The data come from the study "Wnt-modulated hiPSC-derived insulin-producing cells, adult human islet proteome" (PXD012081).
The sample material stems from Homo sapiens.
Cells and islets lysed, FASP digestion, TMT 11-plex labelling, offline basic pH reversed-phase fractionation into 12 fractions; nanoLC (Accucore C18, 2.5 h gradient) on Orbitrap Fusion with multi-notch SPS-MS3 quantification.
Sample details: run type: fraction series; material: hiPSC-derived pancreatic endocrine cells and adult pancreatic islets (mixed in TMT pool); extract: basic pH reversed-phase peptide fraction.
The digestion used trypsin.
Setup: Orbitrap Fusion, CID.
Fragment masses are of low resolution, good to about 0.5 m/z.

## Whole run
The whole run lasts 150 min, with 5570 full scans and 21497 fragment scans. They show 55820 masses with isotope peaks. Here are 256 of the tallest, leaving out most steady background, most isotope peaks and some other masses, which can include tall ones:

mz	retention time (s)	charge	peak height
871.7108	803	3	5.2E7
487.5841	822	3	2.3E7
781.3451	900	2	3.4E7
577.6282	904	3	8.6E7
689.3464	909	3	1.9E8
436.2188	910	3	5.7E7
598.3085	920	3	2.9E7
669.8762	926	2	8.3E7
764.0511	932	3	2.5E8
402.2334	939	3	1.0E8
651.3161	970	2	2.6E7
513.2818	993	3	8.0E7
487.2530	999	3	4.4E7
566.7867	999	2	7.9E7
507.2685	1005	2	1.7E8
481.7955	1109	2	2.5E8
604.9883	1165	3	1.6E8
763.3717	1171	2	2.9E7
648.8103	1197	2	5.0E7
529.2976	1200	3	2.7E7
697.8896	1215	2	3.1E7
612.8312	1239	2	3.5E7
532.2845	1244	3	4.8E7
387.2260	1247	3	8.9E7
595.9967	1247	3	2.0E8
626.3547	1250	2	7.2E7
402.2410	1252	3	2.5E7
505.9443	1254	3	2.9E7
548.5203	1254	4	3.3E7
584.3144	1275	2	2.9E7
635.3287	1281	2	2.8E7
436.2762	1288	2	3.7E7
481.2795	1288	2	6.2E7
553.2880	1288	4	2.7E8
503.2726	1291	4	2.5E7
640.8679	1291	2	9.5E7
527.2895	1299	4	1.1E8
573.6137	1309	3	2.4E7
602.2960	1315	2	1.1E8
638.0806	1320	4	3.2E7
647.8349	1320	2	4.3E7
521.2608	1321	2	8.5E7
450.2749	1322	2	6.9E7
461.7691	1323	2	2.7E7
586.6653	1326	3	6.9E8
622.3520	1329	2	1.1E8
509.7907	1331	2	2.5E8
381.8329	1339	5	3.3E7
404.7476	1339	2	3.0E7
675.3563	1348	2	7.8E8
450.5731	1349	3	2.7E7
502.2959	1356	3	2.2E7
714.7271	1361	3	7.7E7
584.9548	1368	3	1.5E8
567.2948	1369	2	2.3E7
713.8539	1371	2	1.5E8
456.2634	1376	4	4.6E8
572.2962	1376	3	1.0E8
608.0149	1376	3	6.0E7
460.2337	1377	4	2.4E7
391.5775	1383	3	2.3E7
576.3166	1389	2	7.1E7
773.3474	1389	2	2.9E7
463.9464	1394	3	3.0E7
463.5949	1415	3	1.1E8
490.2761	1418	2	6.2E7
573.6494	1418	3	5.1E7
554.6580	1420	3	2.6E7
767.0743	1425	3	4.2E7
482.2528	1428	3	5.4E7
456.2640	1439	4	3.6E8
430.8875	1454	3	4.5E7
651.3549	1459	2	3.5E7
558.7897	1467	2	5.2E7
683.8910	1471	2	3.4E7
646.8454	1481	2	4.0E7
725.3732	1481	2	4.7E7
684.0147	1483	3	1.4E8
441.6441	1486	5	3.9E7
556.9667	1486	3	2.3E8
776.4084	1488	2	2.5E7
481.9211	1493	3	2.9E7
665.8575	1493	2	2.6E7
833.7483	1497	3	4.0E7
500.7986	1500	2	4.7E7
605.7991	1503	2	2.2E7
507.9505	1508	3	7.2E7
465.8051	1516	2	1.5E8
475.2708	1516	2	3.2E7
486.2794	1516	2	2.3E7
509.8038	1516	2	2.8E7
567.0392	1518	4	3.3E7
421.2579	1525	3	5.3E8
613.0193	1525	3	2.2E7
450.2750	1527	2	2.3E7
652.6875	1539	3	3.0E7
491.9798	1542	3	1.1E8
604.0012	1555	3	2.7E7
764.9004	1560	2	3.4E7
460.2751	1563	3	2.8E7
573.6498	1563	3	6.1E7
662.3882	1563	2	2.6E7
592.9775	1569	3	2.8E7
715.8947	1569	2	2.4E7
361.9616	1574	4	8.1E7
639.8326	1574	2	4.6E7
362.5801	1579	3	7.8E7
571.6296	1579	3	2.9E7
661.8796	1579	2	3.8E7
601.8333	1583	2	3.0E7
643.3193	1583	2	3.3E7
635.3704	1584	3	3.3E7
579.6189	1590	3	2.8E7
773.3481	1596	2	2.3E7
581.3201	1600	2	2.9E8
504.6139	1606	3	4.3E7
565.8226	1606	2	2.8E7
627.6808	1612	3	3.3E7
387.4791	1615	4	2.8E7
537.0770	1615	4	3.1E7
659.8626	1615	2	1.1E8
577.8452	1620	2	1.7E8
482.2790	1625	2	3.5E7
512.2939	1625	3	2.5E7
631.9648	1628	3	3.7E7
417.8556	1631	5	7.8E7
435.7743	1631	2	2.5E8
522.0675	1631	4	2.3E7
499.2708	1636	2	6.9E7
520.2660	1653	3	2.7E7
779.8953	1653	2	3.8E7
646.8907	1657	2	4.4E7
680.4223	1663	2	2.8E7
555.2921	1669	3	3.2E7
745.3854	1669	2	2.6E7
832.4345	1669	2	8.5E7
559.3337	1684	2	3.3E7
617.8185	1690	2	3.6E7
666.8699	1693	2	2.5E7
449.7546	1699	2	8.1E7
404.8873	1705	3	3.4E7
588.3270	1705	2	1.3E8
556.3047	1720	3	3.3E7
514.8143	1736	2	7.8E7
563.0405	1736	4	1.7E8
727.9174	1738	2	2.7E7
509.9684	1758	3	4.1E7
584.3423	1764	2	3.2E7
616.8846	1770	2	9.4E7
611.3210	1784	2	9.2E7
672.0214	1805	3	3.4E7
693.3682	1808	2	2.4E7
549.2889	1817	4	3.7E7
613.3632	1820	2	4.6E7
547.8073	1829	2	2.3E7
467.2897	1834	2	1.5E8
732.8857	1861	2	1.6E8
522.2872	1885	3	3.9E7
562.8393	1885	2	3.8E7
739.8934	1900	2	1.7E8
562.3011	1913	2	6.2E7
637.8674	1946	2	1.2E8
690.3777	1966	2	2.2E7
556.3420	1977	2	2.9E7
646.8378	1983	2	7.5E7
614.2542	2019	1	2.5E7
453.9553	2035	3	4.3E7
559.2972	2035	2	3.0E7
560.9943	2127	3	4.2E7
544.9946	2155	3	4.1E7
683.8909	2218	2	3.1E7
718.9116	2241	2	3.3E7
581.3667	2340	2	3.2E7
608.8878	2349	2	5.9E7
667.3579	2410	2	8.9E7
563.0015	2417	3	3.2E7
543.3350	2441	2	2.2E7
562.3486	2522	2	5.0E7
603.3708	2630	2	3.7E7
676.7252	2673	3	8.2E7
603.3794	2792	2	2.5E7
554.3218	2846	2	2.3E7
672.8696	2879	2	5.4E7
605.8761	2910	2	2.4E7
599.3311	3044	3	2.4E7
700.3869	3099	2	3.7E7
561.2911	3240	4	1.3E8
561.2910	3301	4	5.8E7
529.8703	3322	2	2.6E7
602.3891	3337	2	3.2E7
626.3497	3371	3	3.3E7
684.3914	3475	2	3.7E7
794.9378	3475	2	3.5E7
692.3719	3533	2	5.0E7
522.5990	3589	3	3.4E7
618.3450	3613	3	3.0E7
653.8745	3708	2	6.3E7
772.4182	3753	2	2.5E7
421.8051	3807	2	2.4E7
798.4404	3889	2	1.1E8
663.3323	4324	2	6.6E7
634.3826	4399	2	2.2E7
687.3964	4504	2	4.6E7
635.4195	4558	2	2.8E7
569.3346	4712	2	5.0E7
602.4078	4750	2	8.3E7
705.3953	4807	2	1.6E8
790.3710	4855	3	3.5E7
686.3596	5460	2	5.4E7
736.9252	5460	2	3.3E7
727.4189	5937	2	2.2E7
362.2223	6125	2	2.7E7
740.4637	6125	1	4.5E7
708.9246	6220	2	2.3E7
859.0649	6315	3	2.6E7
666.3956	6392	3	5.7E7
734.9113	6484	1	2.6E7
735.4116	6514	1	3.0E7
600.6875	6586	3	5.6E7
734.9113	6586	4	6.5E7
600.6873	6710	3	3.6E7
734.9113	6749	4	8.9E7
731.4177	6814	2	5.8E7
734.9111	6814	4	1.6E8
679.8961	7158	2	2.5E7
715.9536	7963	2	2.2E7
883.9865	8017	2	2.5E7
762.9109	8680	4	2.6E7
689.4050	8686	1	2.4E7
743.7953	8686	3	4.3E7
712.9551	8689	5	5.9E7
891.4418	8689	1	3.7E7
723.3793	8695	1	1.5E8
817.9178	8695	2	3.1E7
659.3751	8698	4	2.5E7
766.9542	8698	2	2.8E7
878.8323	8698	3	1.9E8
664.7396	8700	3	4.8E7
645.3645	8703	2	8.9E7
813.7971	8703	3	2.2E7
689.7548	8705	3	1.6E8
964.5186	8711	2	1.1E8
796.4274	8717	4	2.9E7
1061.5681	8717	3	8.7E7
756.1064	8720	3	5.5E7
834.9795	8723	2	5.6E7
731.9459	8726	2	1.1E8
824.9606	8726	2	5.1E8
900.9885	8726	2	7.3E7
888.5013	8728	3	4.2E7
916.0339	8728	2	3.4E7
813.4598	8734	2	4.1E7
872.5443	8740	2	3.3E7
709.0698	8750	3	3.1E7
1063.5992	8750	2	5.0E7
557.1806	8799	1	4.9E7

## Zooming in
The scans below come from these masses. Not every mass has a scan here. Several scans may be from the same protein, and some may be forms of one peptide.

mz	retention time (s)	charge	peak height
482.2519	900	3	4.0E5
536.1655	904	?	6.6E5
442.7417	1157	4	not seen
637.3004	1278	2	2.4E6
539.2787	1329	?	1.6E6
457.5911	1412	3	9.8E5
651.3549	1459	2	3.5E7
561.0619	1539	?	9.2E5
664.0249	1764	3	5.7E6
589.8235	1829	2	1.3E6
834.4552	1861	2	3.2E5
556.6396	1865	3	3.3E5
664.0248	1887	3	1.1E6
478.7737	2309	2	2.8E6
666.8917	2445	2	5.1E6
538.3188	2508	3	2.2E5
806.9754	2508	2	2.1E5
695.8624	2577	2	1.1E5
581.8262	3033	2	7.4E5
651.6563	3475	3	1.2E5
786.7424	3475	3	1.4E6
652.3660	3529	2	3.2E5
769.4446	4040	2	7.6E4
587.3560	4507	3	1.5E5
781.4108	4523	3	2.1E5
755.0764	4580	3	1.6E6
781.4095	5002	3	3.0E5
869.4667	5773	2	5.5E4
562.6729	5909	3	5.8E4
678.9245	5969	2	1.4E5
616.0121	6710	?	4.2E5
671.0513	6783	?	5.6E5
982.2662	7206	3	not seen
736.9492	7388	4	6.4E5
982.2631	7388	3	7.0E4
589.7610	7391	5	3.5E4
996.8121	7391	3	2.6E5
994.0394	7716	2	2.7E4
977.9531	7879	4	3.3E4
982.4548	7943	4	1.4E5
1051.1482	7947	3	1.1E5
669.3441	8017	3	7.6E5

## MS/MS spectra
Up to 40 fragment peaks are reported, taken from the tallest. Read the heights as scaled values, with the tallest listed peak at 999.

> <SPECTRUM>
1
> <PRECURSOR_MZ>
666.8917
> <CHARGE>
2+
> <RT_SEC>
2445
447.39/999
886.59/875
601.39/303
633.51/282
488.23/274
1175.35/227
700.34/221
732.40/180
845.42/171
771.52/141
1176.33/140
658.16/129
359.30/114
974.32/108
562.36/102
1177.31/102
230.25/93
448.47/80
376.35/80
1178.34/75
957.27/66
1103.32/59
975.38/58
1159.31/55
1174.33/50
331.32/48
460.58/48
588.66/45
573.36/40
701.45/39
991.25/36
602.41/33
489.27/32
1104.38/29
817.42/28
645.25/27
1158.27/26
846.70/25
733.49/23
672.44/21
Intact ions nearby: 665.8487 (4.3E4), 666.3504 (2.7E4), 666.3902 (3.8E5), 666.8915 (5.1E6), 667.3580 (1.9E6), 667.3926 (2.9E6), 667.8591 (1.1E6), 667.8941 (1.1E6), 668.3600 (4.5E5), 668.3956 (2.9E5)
Proposed sequence: (tmt)-EELVADAK(tmt)
Probability correct: 99%
Peaks accounted for: 447.39 -> y2, 886.59 -> b6, 601.39 -> b3, 633.51 -> y4, 488.23 -> b2, 700.34 -> b4, 732.40 -> y5, 845.42 -> y6, 771.52 -> b5, 658.16 -> p-H2O++, 359.30 -> b1, 974.32 -> y7, 562.36 -> y3, 448.47 -> y2 M+1, 376.35 -> y1, 975.38 -> y7 M+1, 331.32 -> a1, 573.36 -> a3, 701.45 -> b4 M+1, 602.41 -> b3 M+1, 489.27 -> b2 M+1, 733.49 -> y5 M+1, 672.44 -> a4

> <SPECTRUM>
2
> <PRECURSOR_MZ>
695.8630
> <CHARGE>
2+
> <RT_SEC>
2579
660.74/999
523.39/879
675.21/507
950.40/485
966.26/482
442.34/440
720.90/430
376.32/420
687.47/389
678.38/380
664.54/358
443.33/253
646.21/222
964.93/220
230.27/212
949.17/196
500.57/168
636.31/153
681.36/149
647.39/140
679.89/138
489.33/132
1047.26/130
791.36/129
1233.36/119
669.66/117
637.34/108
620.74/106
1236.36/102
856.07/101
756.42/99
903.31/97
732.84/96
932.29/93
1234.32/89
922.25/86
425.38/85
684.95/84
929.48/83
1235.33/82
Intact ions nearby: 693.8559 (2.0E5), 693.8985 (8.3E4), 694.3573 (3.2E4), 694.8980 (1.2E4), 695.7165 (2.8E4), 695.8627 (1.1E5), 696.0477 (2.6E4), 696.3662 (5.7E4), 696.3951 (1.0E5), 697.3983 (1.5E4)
Proposed sequence: (tmt)-DGSFPSEPGLR
Probability correct: 35%
Peaks accounted for: 442.34 -> y4, 636.31 -> b4, 489.33 -> b3, 425.38 -> y4-NH3

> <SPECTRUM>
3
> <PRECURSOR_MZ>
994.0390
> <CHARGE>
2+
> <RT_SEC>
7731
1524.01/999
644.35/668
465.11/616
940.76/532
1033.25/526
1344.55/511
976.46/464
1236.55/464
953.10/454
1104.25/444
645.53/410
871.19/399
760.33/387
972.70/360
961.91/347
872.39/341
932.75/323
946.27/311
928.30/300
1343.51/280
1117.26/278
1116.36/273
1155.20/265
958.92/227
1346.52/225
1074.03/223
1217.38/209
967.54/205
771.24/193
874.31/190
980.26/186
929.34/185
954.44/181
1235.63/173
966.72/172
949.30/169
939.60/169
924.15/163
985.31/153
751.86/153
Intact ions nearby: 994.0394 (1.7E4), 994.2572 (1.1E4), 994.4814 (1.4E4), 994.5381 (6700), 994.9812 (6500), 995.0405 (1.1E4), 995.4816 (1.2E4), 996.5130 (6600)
Proposed sequence: (tmt)-EGPWGDYPLVPGNK(tmt)
Probability correct: 60%
Peaks accounted for: 644.35 -> y4, 953.10 -> y7, 871.19 -> b6, 1343.51 -> b10, 1116.36 -> y8

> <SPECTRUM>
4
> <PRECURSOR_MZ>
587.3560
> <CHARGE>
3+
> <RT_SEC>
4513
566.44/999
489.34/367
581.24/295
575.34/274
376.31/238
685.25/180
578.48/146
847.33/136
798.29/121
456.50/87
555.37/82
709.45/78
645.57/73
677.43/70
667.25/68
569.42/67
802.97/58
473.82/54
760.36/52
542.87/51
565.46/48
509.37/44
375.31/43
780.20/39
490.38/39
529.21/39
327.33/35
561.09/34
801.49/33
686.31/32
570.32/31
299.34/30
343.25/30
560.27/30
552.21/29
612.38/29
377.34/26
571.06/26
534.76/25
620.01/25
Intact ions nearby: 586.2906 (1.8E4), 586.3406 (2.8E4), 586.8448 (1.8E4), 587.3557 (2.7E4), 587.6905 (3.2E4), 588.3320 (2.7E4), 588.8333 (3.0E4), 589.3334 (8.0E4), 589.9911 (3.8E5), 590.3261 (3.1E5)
Proposed sequence: no reliable match

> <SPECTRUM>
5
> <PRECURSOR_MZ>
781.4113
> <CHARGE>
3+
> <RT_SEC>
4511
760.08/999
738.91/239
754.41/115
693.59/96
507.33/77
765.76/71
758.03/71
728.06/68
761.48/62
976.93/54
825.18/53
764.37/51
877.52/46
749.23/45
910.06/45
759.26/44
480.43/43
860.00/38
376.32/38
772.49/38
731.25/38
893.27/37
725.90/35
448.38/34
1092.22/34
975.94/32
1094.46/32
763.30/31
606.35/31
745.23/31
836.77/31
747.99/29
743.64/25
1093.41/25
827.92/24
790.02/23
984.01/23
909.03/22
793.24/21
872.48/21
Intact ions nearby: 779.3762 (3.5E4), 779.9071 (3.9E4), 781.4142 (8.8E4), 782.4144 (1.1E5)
Proposed sequence: (tmt)-TIRPM(ox)DM(ox)ETIEASVMK(tmt)
Probability correct: 90%
Peaks accounted for: 693.59 -> y4, 507.33 -> y2, 764.37 -> y5, 376.32 -> y1, 606.35 -> y3, 790.02 -> b11++, 984.01 -> b15++

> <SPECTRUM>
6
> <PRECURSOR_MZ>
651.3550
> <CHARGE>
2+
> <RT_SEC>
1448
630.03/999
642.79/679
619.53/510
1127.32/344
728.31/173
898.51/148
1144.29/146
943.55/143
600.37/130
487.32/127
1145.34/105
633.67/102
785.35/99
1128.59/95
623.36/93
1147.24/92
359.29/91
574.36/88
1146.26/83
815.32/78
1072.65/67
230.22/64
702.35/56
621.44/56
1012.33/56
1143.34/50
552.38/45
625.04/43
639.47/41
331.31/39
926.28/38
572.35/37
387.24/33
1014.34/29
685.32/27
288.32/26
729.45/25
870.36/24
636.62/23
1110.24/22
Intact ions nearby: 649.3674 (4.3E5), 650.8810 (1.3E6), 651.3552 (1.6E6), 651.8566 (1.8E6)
Proposed sequence: (tmt)-EQLQGLNDR
Probability correct: 99%
Peaks accounted for: 1127.32 -> b8, 728.31 -> b4, 898.51 -> b6, 943.55 -> y8, 600.37 -> b3, 487.32 -> b2, 785.35 -> b5, 359.29 -> b1, 574.36 -> y5, 815.32 -> y7, 702.35 -> y6, 331.31 -> a1, 572.35 -> a3, 387.24 -> y3-NH3, 685.32 -> y6-NH3, 729.45 -> b4 M+1

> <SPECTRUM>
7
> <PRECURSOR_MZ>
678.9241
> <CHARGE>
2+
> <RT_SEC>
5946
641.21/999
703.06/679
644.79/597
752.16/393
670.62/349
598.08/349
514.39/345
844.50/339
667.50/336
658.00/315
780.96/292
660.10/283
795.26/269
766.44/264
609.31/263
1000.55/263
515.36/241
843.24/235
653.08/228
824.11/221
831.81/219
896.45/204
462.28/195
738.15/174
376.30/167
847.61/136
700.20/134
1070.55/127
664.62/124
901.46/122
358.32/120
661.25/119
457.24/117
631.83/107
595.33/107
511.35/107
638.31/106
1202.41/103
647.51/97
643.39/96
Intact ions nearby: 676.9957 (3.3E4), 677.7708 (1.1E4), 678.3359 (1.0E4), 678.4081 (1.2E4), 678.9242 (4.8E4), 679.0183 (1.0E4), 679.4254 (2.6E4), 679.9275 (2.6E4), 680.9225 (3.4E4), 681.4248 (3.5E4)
Proposed sequence: (tmt)-QVIASDLIIR
Probability correct: 90%
Peaks accounted for: 641.21 -> b4, 670.62 -> p-NH3++, 514.39 -> y4, 843.24 -> b6, 358.32 -> b1 or y6++, 457.24 -> b2

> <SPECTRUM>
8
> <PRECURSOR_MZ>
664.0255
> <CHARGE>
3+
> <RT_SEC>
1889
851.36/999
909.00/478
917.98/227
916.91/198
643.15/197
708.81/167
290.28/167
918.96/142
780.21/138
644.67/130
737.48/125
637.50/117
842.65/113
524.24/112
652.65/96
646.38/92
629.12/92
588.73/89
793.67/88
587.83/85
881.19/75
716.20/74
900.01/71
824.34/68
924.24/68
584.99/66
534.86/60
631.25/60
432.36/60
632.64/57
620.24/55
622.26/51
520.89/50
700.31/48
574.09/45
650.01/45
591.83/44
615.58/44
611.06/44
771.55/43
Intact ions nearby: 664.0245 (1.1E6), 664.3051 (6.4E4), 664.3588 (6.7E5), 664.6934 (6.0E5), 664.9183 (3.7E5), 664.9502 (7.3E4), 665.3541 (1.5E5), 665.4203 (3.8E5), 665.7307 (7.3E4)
Proposed sequence: (tmt)-SN(deam)EK(tmt)EQLQGLNDR
Probability correct: 75%
Runners-up: (tmt)-SNEK(tmt)EQLQ(deam)GLNDR (10%); (tmt)-SNEK(tmt)EQLQGLN(deam)DR (10%)
The peaks do not settle the modification site.
Peaks accounted for (first sequence): 851.36 -> b11++, 708.81 -> b8++, 290.28 -> y2, 780.21 -> y11++, 644.67 -> b7++, 737.48 -> b9++, 524.24 -> b5++, 588.73 -> b6++, 432.36 -> b2

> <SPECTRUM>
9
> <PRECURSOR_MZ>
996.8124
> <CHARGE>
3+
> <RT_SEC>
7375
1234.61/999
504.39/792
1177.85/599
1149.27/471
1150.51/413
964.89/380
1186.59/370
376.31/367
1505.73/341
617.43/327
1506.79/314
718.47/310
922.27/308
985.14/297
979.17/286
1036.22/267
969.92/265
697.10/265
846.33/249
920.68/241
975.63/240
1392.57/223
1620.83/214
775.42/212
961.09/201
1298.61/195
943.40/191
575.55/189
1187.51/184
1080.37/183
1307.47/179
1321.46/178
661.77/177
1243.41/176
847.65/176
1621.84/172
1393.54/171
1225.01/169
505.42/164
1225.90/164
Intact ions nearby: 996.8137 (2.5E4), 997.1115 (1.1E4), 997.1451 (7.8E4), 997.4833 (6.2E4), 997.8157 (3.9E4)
Proposed sequence: (tmt)-EDGEDFNLGDALDSSNSM(ox)QTIQK(tmt)
Probability correct: 99%
Peaks accounted for: 504.39 -> y2, 1177.85 -> b20-H2O++, 1186.59 -> b20++, 376.31 -> y1, 1505.73 -> b12, 617.43 -> y3, 1506.79 -> b12 M+1, 718.47 -> y4, 922.27 -> b6, 1036.22 -> b7, 697.10 -> b11++, 846.33 -> y5, 920.68 -> y15++, 975.63 -> y6-H2O, 1392.57 -> b11, 1620.83 -> b13, 775.42 -> b5, 575.55 -> b8++, 1080.37 -> y7, 1307.47 -> b22++, 1321.46 -> b10, 1243.41 -> b21++, 1621.84 -> b13 M+1, 1393.54 -> b11 M+1, 505.42 -> y2 M+1

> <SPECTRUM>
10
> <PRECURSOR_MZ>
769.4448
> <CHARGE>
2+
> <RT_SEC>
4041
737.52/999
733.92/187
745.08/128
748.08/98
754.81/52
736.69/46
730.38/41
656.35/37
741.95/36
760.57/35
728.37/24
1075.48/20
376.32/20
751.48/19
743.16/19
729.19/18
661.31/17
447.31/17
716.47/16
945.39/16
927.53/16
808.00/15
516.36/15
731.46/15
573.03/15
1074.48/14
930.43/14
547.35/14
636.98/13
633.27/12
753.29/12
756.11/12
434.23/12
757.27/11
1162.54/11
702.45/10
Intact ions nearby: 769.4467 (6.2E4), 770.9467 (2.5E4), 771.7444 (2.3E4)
Proposed sequence: (tmt)-GFINM(ox)PSVAK(tmt)
Probability correct: 90%
Peaks accounted for: 730.38 -> y5, 760.57 -> p-H2O++, 731.46 -> y5 M+1

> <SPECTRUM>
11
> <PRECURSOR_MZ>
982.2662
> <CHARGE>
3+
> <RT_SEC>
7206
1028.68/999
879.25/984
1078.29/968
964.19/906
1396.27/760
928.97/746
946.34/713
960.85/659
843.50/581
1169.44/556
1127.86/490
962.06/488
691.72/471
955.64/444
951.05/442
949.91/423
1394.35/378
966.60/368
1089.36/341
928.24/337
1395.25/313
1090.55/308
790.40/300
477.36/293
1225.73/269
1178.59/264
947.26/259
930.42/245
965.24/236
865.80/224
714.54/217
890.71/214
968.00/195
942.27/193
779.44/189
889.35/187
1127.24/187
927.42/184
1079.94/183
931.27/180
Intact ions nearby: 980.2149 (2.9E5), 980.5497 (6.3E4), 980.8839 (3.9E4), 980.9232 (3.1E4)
Proposed sequence: (tmt)-K(tmt)AESPVK(tmt)EEAVAEVVTITK(tmt)
Probability correct: 99%
Peaks accounted for: 1028.68 -> b13++, 879.25 -> b10++, 1078.29 -> b14++, 964.19 -> b12++, 928.97 -> b11++, 843.50 -> b9++, 1127.86 -> b15++, 1089.36 -> y8, 790.40 -> y5, 477.36 -> y2, 1225.73 -> b17-H2O++, 1178.59 -> b16++, 714.54 -> b7++, 779.44 -> b8++, 889.35 -> y6, 1079.94 -> y16++

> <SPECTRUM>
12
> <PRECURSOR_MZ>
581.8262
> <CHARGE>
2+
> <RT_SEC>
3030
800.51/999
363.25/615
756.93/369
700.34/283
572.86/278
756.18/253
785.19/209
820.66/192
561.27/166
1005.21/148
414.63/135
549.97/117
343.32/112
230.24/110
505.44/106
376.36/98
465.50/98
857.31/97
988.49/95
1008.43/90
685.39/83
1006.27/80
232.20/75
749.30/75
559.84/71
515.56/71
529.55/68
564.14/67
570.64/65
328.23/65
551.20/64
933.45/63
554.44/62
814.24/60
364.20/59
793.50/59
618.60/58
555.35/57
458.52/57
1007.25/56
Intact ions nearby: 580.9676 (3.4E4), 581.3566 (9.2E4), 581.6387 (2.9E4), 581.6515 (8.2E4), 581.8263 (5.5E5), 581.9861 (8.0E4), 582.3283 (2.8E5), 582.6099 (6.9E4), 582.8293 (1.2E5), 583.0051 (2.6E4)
Proposed sequence: (tmt)-LATGLDGMR
Probability correct: 99%
Peaks accounted for: 800.51 -> b6, 363.25 -> y3, 572.86 -> p-H2O++, 820.66 -> y8, 414.63 -> b2, 343.32 -> b1, 857.31 -> b7, 988.49 -> b8, 685.39 -> b5, 749.30 -> y7, 515.56 -> b3, 554.44 -> b4-H2O, 364.20 -> y3 M+1

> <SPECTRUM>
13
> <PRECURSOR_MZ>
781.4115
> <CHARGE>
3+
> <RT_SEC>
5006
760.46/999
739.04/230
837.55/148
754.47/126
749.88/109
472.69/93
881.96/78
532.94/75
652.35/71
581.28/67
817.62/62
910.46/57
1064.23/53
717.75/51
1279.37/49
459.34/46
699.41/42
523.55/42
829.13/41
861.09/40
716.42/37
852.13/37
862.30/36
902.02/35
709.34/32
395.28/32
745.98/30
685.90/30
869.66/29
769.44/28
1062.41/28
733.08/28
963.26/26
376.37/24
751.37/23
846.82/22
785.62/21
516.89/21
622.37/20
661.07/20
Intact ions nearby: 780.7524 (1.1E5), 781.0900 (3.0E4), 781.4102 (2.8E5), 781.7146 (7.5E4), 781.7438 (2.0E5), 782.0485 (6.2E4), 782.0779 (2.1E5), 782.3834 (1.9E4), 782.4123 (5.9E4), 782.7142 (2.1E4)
Proposed sequence: (tmt)-TIRPMDM(ox)ETIEASVM(ox)K(tmt)
Probability correct: 55%
Runners-up: (tmt)-TIRPM(ox)DMETIEASVM(ox)K(tmt) (35%)
The peaks do not settle the modification site.
Peaks accounted for (first sequence): 472.69 -> b6++, 817.62 -> b12++, 910.46 -> b14++, 861.09 -> b13++, 709.34 -> y4, 376.37 -> y1, 622.37 -> y3, 661.07 -> b9++

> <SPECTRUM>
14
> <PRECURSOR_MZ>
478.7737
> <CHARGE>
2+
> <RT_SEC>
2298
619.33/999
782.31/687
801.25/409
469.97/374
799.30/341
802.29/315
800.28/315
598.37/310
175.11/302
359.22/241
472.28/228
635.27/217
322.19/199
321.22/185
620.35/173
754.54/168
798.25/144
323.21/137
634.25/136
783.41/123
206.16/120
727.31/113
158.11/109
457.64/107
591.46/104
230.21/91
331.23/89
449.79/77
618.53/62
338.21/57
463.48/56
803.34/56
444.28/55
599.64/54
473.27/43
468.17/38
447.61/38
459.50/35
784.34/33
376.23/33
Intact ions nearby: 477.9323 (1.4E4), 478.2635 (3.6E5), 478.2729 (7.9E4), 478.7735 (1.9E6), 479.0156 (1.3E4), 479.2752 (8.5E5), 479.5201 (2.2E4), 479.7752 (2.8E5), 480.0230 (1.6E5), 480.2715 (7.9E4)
Proposed sequence: unknown

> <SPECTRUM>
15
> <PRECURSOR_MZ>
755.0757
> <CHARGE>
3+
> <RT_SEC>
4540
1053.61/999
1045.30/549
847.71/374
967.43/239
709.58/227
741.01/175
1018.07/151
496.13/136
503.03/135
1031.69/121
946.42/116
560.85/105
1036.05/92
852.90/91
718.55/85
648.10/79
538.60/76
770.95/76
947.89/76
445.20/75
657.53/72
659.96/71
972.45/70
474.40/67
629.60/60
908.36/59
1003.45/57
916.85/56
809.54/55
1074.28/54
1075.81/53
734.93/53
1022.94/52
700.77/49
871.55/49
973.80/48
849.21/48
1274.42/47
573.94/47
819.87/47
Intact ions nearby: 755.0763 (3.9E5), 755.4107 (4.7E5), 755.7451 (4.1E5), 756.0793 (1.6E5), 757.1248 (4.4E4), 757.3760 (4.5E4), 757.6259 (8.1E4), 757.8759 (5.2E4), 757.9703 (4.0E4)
Proposed sequence: (tmt)-TTQSAEVGAAETTLTELRR
Probability correct: 99%
Peaks accounted for: 1045.30 -> b18++, 847.71 -> b6, 967.43 -> y18++ or b17++, 946.42 -> b7, 1036.05 -> b18-H2O++, 852.90 -> y16++, 718.55 -> b5, 657.53 -> y5-NH3, 1003.45 -> b8, 916.85 -> y17++, 871.55 -> y7-NH3

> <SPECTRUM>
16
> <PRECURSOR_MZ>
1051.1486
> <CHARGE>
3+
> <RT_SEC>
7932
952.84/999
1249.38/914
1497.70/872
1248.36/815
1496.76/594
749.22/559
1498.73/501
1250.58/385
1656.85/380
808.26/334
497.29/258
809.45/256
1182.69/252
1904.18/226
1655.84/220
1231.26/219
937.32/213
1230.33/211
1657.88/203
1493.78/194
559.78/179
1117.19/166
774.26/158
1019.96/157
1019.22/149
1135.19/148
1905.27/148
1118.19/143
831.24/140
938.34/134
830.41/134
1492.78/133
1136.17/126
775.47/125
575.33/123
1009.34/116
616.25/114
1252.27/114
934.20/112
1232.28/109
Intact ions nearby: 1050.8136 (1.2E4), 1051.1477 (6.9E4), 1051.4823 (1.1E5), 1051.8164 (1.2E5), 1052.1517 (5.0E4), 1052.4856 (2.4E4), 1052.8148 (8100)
Proposed sequence: (tmt)-TEDQAC(cam)GGSLPFYPFAEDEPVDQGHR
Probability correct: 90%
Peaks accounted for: 952.84 -> y16++, 1248.36 -> b10, 1496.76 -> y13, 749.22 -> y13++, 808.26 -> y7, 497.29 -> y4, 1655.84 -> b13, 937.32 -> y8, 774.26 -> b5, 938.34 -> y8 M+1, 830.41 -> y14++, 1492.78 -> b12, 575.33 -> b3, 1009.34 -> y17++, 1252.27 -> y11, 934.20 -> b6

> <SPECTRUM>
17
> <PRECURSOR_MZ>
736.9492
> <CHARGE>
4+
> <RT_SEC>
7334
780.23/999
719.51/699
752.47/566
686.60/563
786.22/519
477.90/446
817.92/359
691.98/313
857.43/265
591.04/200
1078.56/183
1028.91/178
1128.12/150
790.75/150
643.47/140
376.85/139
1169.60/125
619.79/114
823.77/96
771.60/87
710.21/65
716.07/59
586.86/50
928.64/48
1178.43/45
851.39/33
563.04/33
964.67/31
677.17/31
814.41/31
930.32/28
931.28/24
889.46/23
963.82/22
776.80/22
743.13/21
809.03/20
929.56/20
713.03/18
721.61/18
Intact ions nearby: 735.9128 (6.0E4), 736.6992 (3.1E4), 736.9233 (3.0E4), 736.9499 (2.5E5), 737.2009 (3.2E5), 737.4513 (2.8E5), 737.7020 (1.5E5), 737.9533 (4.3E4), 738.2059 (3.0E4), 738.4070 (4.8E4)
Same neutral mass as scan 11, at another charge, but 2 min later. The peaks in common include that scan's b11++, b13++, b14++, b15++, b16++, y5 and y6.
Proposed sequence: (tmt)-K(tmt)AESPVK(tmt)EEAVAEVVTITK(tmt)
Probability correct: 90%
Peaks accounted for: 719.51 -> b14+++, 752.47 -> b15+++, 786.22 -> b16+++, 857.43 -> b4-NH3 or b18+++, 1078.56 -> b14++, 1028.91 -> b13++, 1128.12 -> b15++, 790.75 -> y5, 643.47 -> b12+++, 1169.60 -> b16-H2O++ or b16-NH3++, 619.79 -> b11+++ or y13-H2O+++, 823.77 -> b17+++, 928.64 -> b11++, 1178.43 -> b16++, 889.46 -> y6

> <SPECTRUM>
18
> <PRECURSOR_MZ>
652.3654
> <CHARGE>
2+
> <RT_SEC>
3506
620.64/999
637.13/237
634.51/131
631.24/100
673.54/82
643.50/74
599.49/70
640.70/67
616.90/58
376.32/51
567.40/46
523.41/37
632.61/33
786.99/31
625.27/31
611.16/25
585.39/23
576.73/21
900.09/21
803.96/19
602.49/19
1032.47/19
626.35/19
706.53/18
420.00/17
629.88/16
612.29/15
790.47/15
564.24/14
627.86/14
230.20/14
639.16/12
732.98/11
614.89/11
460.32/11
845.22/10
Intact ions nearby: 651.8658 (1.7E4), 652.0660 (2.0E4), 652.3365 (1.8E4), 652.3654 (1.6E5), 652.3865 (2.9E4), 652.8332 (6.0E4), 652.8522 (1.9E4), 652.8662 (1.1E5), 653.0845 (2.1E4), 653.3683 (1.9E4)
Proposed sequence: (tmt)-SQIDM(ox)LVPR
Probability correct: 90%
Peaks accounted for: 631.24 -> y5, 673.54 -> b4, 643.50 -> p-H2O++

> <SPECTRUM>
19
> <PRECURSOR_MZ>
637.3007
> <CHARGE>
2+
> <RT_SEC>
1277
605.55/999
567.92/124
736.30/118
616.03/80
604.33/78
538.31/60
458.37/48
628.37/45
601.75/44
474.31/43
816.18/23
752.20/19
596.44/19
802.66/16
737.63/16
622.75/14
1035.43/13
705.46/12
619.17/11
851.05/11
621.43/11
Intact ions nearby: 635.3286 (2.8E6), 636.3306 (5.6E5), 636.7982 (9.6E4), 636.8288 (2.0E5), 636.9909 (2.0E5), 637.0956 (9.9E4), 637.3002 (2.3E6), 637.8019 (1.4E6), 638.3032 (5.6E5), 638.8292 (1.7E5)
Proposed sequence: (tmt)-LDYDSM(ox)ER
Probability correct: 90%
Peaks accounted for: 736.30 -> b4, 604.33 -> b3-NH3, 538.31 -> y4, 458.37 -> b2, 628.37 -> p-H2O++, 621.43 -> b3

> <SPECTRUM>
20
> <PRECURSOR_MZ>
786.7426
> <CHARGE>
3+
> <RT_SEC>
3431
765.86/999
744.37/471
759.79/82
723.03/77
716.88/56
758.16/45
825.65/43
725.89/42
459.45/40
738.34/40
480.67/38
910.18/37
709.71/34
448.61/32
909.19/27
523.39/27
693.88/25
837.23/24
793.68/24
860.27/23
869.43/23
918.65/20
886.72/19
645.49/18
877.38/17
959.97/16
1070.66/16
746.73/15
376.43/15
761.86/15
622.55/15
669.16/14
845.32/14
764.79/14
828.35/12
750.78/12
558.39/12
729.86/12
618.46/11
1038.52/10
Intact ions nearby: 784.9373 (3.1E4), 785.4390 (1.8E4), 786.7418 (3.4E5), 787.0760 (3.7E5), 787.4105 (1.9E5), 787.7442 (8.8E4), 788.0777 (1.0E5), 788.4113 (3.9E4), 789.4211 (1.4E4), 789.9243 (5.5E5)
Proposed sequence: (tmt)-TIRPMDM(diox)ETIEASVM(ox)K(tmt)
Probability correct: 50%
Runners-up: (tmt)-TIRPM(diox)DMETIEASVM(ox)K(tmt) (35%)
The peaks do not settle the modification site.
Peaks accounted for (first sequence): 765.86 -> y11++, 825.65 -> b12++, 523.39 -> y2

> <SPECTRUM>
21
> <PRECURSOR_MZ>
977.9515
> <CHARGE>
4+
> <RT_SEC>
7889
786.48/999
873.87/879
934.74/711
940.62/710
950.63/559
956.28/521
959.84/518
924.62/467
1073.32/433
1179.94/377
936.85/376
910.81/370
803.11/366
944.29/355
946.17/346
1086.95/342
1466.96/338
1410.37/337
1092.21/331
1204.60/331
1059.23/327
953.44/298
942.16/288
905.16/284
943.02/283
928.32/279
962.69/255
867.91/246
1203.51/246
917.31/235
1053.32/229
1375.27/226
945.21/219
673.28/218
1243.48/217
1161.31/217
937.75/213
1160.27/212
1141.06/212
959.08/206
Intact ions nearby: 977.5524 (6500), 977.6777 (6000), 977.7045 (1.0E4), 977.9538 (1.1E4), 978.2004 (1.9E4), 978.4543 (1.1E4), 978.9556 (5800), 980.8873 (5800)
Proposed sequence: no confident match

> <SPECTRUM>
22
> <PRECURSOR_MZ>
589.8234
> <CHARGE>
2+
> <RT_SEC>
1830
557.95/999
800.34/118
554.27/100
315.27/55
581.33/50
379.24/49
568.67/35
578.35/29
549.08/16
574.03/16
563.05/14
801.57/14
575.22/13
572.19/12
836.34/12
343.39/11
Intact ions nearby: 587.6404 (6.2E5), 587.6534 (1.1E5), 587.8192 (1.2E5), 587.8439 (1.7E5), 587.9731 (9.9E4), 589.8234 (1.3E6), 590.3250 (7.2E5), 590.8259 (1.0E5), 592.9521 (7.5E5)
Proposed sequence: (tmt)-LATGLDGM(ox)R
Probability correct: 90%
Peaks accounted for: 800.34 -> b6, 554.27 -> b4-H2O, 315.27 -> a1, 379.24 -> y3

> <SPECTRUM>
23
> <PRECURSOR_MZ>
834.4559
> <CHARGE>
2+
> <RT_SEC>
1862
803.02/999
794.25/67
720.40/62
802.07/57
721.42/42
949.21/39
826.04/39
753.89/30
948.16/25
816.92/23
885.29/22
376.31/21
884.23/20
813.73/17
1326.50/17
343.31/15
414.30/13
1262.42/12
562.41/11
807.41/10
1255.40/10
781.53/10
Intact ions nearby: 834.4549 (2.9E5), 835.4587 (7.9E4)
Proposed sequence: (tmt)-IASANM(ox)DGTSVK(tmt)
Probability correct: 90%
Peaks accounted for: 720.40 -> y5, 376.31 -> y1, 343.31 -> b1, 414.30 -> b2, 562.41 -> y3

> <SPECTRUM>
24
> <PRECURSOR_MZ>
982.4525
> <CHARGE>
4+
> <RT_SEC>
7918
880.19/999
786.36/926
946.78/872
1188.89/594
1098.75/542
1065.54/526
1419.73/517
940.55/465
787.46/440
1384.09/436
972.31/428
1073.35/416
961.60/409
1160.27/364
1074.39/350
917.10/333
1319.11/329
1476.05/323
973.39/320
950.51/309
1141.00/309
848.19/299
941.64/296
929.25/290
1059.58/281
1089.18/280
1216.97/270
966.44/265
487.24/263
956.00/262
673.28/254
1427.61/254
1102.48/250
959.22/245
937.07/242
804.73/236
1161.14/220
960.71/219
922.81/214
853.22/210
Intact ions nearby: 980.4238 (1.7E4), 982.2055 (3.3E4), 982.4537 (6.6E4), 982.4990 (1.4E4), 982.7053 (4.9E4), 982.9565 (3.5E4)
Proposed sequence: (tmt)-DN(deam)LTLWTSDM(ox)QGDGEEQNK(tmt)EALQDVEDENQ
Probability correct: 40%
Runners-up: (tmt)-DNLTLWTSDM(ox)QGDGEEQN(deam)K(tmt)EALQDVEDENQ (20%); (tmt)-DNLTLWTSDM(ox)Q(deam)GDGEEQNK(tmt)EALQDVEDENQ (10%); (tmt)-DNLTLWTSDM(ox)QGDGEEQNK(tmt)EALQDVEDENQ picked at isotope +1 (5%)
Peaks accounted for (first sequence): 1188.89 -> y19++, 1419.73 -> b21++, 1384.09 -> b20++ or y22++, 1160.27 -> y10 or y18++, 1476.05 -> b22++, 1141.00 -> b18++, 848.19 -> y7, 1089.18 -> y9, 487.24 -> b6++ or y4-H2O, 1427.61 -> y23++, 1102.48 -> y17++, 959.22 -> y8-NH3, 804.73 -> b12++

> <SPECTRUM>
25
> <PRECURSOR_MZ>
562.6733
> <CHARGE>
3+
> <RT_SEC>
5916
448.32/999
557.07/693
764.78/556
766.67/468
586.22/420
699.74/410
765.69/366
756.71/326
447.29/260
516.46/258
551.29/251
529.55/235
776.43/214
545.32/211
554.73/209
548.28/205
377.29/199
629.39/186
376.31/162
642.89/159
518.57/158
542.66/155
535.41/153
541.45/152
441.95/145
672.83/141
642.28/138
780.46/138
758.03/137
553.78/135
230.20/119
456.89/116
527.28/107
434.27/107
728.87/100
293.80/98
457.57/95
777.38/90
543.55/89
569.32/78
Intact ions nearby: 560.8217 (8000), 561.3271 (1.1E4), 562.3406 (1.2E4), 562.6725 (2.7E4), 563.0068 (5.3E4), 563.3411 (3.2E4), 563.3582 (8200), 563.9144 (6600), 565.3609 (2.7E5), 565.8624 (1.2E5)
Proposed sequence: (tmt)-LSRPNIFILNNR
Probability correct: 99%
Peaks accounted for: 557.07 -> p-H2O+++, 586.22 -> b8++ or b3, 699.74 -> b10++, 756.71 -> b11++, 516.46 -> y4, 551.29 -> y9++, 529.55 -> b7++, 776.43 -> y6, 629.39 -> y5, 642.89 -> b9++, 672.83 -> y11++, 780.46 -> b5-NH3, 293.80 -> b3++, 777.38 -> y6 M+1, 569.32 -> b3-NH3

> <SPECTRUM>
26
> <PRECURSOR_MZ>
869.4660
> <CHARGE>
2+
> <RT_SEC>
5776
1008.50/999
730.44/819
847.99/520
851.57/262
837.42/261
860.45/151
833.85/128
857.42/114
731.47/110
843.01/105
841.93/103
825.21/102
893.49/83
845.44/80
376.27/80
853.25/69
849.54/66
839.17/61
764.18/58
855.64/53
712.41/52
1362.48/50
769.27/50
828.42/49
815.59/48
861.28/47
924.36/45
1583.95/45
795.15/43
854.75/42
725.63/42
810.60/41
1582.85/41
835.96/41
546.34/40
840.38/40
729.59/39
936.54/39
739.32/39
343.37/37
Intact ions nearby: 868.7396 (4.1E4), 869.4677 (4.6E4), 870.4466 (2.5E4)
Proposed sequence: (tmt)-LC(cam)NFEDPSGLK(tmt)
Probability correct: 99%
Peaks accounted for: 1008.50 -> b6, 730.44 -> y5, 860.45 -> p-H2O++, 731.47 -> y5 M+1, 893.49 -> b5, 845.44 -> y6, 376.27 -> y1, 764.18 -> b4, 712.41 -> y5-H2O, 1362.48 -> b10, 828.42 -> y6-NH3, 546.34 -> y3, 343.37 -> b1

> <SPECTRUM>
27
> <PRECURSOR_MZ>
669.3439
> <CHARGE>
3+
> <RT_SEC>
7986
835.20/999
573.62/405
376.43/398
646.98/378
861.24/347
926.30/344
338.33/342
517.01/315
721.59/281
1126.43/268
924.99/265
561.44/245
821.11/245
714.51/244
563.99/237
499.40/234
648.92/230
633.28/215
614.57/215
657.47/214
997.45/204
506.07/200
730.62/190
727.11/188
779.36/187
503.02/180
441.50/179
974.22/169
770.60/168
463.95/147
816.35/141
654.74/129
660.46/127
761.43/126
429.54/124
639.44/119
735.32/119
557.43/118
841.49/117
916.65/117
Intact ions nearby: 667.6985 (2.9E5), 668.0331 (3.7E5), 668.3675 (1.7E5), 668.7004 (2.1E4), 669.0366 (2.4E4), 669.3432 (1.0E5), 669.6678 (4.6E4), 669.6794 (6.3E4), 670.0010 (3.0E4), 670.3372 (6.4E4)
Proposed sequence: (tmt)-RPPSAFFLFC(cam)SEYR
Probability correct: 99%
Peaks accounted for: 835.20 -> b12++, 573.62 -> b8++, 646.98 -> b9++, 861.24 -> y6, 338.33 -> y2, 517.01 -> b7++, 721.59 -> b5-NH3, 561.44 -> y8++, 714.51 -> y5, 727.11 -> b10++, 770.60 -> b11++, 916.65 -> b13++

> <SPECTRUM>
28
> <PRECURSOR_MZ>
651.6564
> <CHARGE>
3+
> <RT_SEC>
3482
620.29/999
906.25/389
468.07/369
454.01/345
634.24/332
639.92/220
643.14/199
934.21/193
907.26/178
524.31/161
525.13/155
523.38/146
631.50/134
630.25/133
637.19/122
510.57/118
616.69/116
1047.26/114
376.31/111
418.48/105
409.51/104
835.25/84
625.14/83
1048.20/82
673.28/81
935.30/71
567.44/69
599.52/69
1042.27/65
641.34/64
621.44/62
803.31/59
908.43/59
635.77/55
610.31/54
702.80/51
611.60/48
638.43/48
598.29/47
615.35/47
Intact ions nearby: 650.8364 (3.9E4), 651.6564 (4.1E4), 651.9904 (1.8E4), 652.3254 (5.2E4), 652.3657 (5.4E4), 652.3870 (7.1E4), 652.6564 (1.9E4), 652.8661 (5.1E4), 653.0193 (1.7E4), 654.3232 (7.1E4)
Proposed sequence: (tmt)-C(cam)IC(cam)TAVIPAQSTC(cam)SR
Probability correct: 90%
Peaks accounted for: 906.25 -> y8, 454.01 -> y8++, 934.21 -> b6, 907.26 -> y8 M+1, 524.31 -> b7++, 510.57 -> y9++, 1047.26 -> b7, 835.25 -> b5, 1048.20 -> b7 M+1, 935.30 -> b6 M+1, 610.31 -> y5

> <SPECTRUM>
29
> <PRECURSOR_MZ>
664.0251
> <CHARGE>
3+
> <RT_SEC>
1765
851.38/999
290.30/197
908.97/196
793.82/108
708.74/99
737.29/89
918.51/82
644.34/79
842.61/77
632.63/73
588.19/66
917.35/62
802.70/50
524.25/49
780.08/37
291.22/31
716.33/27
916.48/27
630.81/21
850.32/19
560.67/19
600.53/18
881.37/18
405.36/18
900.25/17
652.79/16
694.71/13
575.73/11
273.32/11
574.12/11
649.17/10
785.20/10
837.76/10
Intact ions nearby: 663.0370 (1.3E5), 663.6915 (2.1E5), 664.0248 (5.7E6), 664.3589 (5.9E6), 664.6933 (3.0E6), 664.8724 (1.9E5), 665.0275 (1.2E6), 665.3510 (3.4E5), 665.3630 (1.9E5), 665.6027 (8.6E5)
Proposed sequence: (tmt)-SNEK(tmt)EQLQGLN(deam)DR
Probability correct: 75%
Runners-up: (tmt)-SN(deam)EK(tmt)EQLQGLNDR (15%); (tmt)-SNEK(tmt)EQLQ(deam)GLNDR (5%)
The peaks do not settle the modification site.
Peaks accounted for (first sequence): 851.38 -> b11++, 290.30 -> y2, 908.97 -> b12++, 793.82 -> b10++, 708.74 -> b8++, 737.29 -> b9++, 588.19 -> b6++, 524.25 -> b5++, 716.33 -> y10++

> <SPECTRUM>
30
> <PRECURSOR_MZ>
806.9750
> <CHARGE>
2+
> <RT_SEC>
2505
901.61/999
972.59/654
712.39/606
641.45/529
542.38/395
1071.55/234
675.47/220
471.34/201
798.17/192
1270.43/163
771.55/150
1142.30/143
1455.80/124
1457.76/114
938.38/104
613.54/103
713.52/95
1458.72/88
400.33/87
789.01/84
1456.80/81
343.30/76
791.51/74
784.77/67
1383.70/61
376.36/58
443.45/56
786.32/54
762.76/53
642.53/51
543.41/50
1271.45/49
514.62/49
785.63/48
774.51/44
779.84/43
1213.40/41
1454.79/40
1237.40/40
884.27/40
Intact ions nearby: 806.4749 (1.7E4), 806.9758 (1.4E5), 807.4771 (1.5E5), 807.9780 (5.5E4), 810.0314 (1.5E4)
Proposed sequence: (tmt)-LGAAVAPEGNQK(tmt)
Probability correct: 99%
Peaks accounted for: 901.61 -> y6, 972.59 -> y7, 712.39 -> b6, 641.45 -> b5, 542.38 -> b4, 1071.55 -> y8, 675.47 -> y4, 471.34 -> b3, 798.17 -> p-H2O++, 613.54 -> a5, 713.52 -> b6 M+1, 400.33 -> b2, 343.30 -> b1, 791.51 -> b7-H2O, 376.36 -> y1, 443.45 -> a3, 786.32 -> y5-H2O, 642.53 -> b5 M+1, 543.41 -> b4 M+1

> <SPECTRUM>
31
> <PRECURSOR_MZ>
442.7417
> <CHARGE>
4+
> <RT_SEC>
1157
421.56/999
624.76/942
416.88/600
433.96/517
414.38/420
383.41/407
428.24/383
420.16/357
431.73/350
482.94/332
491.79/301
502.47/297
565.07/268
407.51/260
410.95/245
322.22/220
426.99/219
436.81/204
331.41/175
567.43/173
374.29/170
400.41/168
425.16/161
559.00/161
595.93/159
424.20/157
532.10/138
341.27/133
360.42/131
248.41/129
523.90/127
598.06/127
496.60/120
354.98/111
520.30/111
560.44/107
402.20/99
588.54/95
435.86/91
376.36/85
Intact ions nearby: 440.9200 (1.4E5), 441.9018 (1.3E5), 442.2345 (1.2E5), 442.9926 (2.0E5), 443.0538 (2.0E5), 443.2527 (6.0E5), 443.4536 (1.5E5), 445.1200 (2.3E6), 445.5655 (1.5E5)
Proposed sequence: (tmt)-RQNHPEAGEVFVR
Probability correct: 95%
Peaks accounted for: 624.76 -> b9++, 383.41 -> b4++, 431.73 -> b5++, 502.47 -> y9++, 532.10 -> b7++ or b12+++, 496.60 -> b6++, 520.30 -> y4, 560.44 -> b8++

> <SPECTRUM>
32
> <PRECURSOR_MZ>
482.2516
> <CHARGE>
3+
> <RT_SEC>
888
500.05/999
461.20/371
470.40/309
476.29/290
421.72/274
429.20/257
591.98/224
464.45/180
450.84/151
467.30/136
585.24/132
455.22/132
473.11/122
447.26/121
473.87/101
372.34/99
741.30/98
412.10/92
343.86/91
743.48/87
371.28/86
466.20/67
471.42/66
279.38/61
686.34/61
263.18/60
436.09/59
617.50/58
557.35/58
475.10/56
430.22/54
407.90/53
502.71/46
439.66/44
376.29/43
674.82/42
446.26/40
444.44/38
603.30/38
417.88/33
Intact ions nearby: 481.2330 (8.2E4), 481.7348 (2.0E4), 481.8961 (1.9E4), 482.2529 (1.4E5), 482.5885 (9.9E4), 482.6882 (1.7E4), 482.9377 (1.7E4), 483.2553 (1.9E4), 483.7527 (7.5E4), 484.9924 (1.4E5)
Proposed sequence: (tmt)-AQAGEGVRPSPM(ox)
Probability correct: 60%
Runners-up: (tmt)-AQAGEGVRPSP(ox)M (35%)
The peaks do not settle the modification site.
Peaks accounted for (first sequence): 500.05 -> b8++, 476.29 -> p-H2O+++, 421.72 -> b7++, 429.20 -> b2, 591.98 -> b10++, 585.24 -> y5-H2O, 473.11 -> y9++, 447.26 -> y4, 372.34 -> b6++, 743.48 -> b6, 371.28 -> y7-H2O++, 686.34 -> b5, 263.18 -> y2, 557.35 -> b4, 430.22 -> b2 M+1, 603.30 -> y5

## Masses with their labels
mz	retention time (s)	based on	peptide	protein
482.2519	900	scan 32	(tmt)-AQAGEGVRPSPM(ox) (site uncertain)	PDXK
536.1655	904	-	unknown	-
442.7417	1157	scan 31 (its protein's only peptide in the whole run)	(tmt)-RQNHPEAGEVFVR	CREBBP (rests on one peptide)
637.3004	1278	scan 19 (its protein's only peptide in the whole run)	(tmt)-LDYDSM(ox)ER	FHOD1 (rests on one peptide)
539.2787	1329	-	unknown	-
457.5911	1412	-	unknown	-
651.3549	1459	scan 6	(tmt)-EQLQGLNDR	NEFM (or a close relative)
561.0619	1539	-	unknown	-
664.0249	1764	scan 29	(tmt)-SNEK(tmt)EQLQGLN(deam)DR (site uncertain)	NEFM
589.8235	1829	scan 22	(tmt)-LATGLDGM(ox)R	OPCML
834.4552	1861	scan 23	(tmt)-IASANM(ox)DGTSVK(tmt)	LRP2
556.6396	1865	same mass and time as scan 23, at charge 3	(tmt)-IASANM(ox)DGTSVK(tmt)	LRP2
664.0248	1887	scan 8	(tmt)-SN(deam)EK(tmt)EQLQGLNDR (site uncertain)	NEFM
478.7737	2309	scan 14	unknown	-
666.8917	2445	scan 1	(tmt)-EELVADAK(tmt)	NEFM
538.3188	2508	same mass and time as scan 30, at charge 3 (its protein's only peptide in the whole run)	(tmt)-LGAAVAPEGNQK(tmt)	DMAC2 (rests on one peptide)
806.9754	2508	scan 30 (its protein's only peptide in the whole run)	(tmt)-LGAAVAPEGNQK(tmt)	DMAC2 (rests on one peptide)
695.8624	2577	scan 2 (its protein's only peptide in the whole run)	(tmt)-DGSFPSEPGLR (only a guess)	CDC42EP1, if the peptide is right (rests on one peptide)
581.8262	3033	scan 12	(tmt)-LATGLDGMR	OPCML
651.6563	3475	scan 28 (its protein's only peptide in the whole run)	(tmt)-C(cam)IC(cam)TAVIPAQSTC(cam)SR	OLFM2 (rests on one peptide)
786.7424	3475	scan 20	(tmt)-TIRPMDM(diox)ETIEASVM(ox)K(tmt) (site uncertain)	PDHB
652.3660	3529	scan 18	(tmt)-SQIDM(ox)LVPR	MFN2
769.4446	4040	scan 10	(tmt)-GFINM(ox)PSVAK(tmt)	PHF3
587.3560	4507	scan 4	unknown	-
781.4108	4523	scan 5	(tmt)-TIRPM(ox)DM(ox)ETIEASVMK(tmt)	PDHB
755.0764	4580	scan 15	(tmt)-TTQSAEVGAAETTLTELRR	KRT18 (or a close relative)
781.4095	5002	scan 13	(tmt)-TIRPMDM(ox)ETIEASVM(ox)K(tmt) (site uncertain)	PDHB
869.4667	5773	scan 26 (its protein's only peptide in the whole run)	(tmt)-LC(cam)NFEDPSGLK(tmt)	KCTD9 (rests on one peptide)
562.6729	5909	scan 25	(tmt)-LSRPNIFILNNR	MFN2
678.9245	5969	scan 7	(tmt)-QVIASDLIIR	LRP2
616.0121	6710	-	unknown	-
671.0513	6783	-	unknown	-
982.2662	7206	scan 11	(tmt)-K(tmt)AESPVK(tmt)EEAVAEVVTITK(tmt)	NEFM
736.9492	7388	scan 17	(tmt)-K(tmt)AESPVK(tmt)EEAVAEVVTITK(tmt)	NEFM
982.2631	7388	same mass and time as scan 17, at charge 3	(tmt)-K(tmt)AESPVK(tmt)EEAVAEVVTITK(tmt)	NEFM
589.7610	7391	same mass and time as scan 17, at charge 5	(tmt)-K(tmt)AESPVK(tmt)EEAVAEVVTITK(tmt)	NEFM
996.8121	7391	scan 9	(tmt)-EDGEDFNLGDALDSSNSM(ox)QTIQK(tmt)	KRT18 (or a close relative)
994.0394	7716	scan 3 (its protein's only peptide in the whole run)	(tmt)-EGPWGDYPLVPGNK(tmt) (uncertain)	PLBD2, if the peptide is right (rests on one peptide)
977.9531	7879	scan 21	unknown	-
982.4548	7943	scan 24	(tmt)-DN(deam)LTLWTSDM(ox)QGDGEEQNK(tmt)EALQDVEDENQ (only a guess)	YWHAE, if the peptide is right
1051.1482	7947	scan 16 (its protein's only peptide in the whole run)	(tmt)-TEDQAC(cam)GGSLPFYPFAEDEPVDQGHR	SIDT2 (rests on one peptide)
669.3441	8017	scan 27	(tmt)-RPPSAFFLFC(cam)SEYR	HMGB1

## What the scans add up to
- Scans 1, 6, 8, 11, 17 and 29: 4 peptides of Neurofilament medium polypeptide (NEFM, P07197). These scans cover residues 99-111, 599-606 and 733-751 of its 916 residues. 1 of the peptides could also come from a close relative.
- Scans 7 and 23: 2 peptides of Low-density lipoprotein receptor-related protein 2 (LRP2, P98164). These scans cover residues 1634-1643 and 1900-1911 of its 4655 residues.
- Scans 9 and 15: 2 peptides of Keratin, type I cytoskeletal 18 (KRT18, P05783). These scans cover residues 283-301 and 385-407 of its 430 residues.
- Scans 18 and 25: 2 peptides of Mitofusin-2 (MFN2, O95140). These scans cover residues 248-259 and 511-519 of its 757 residues.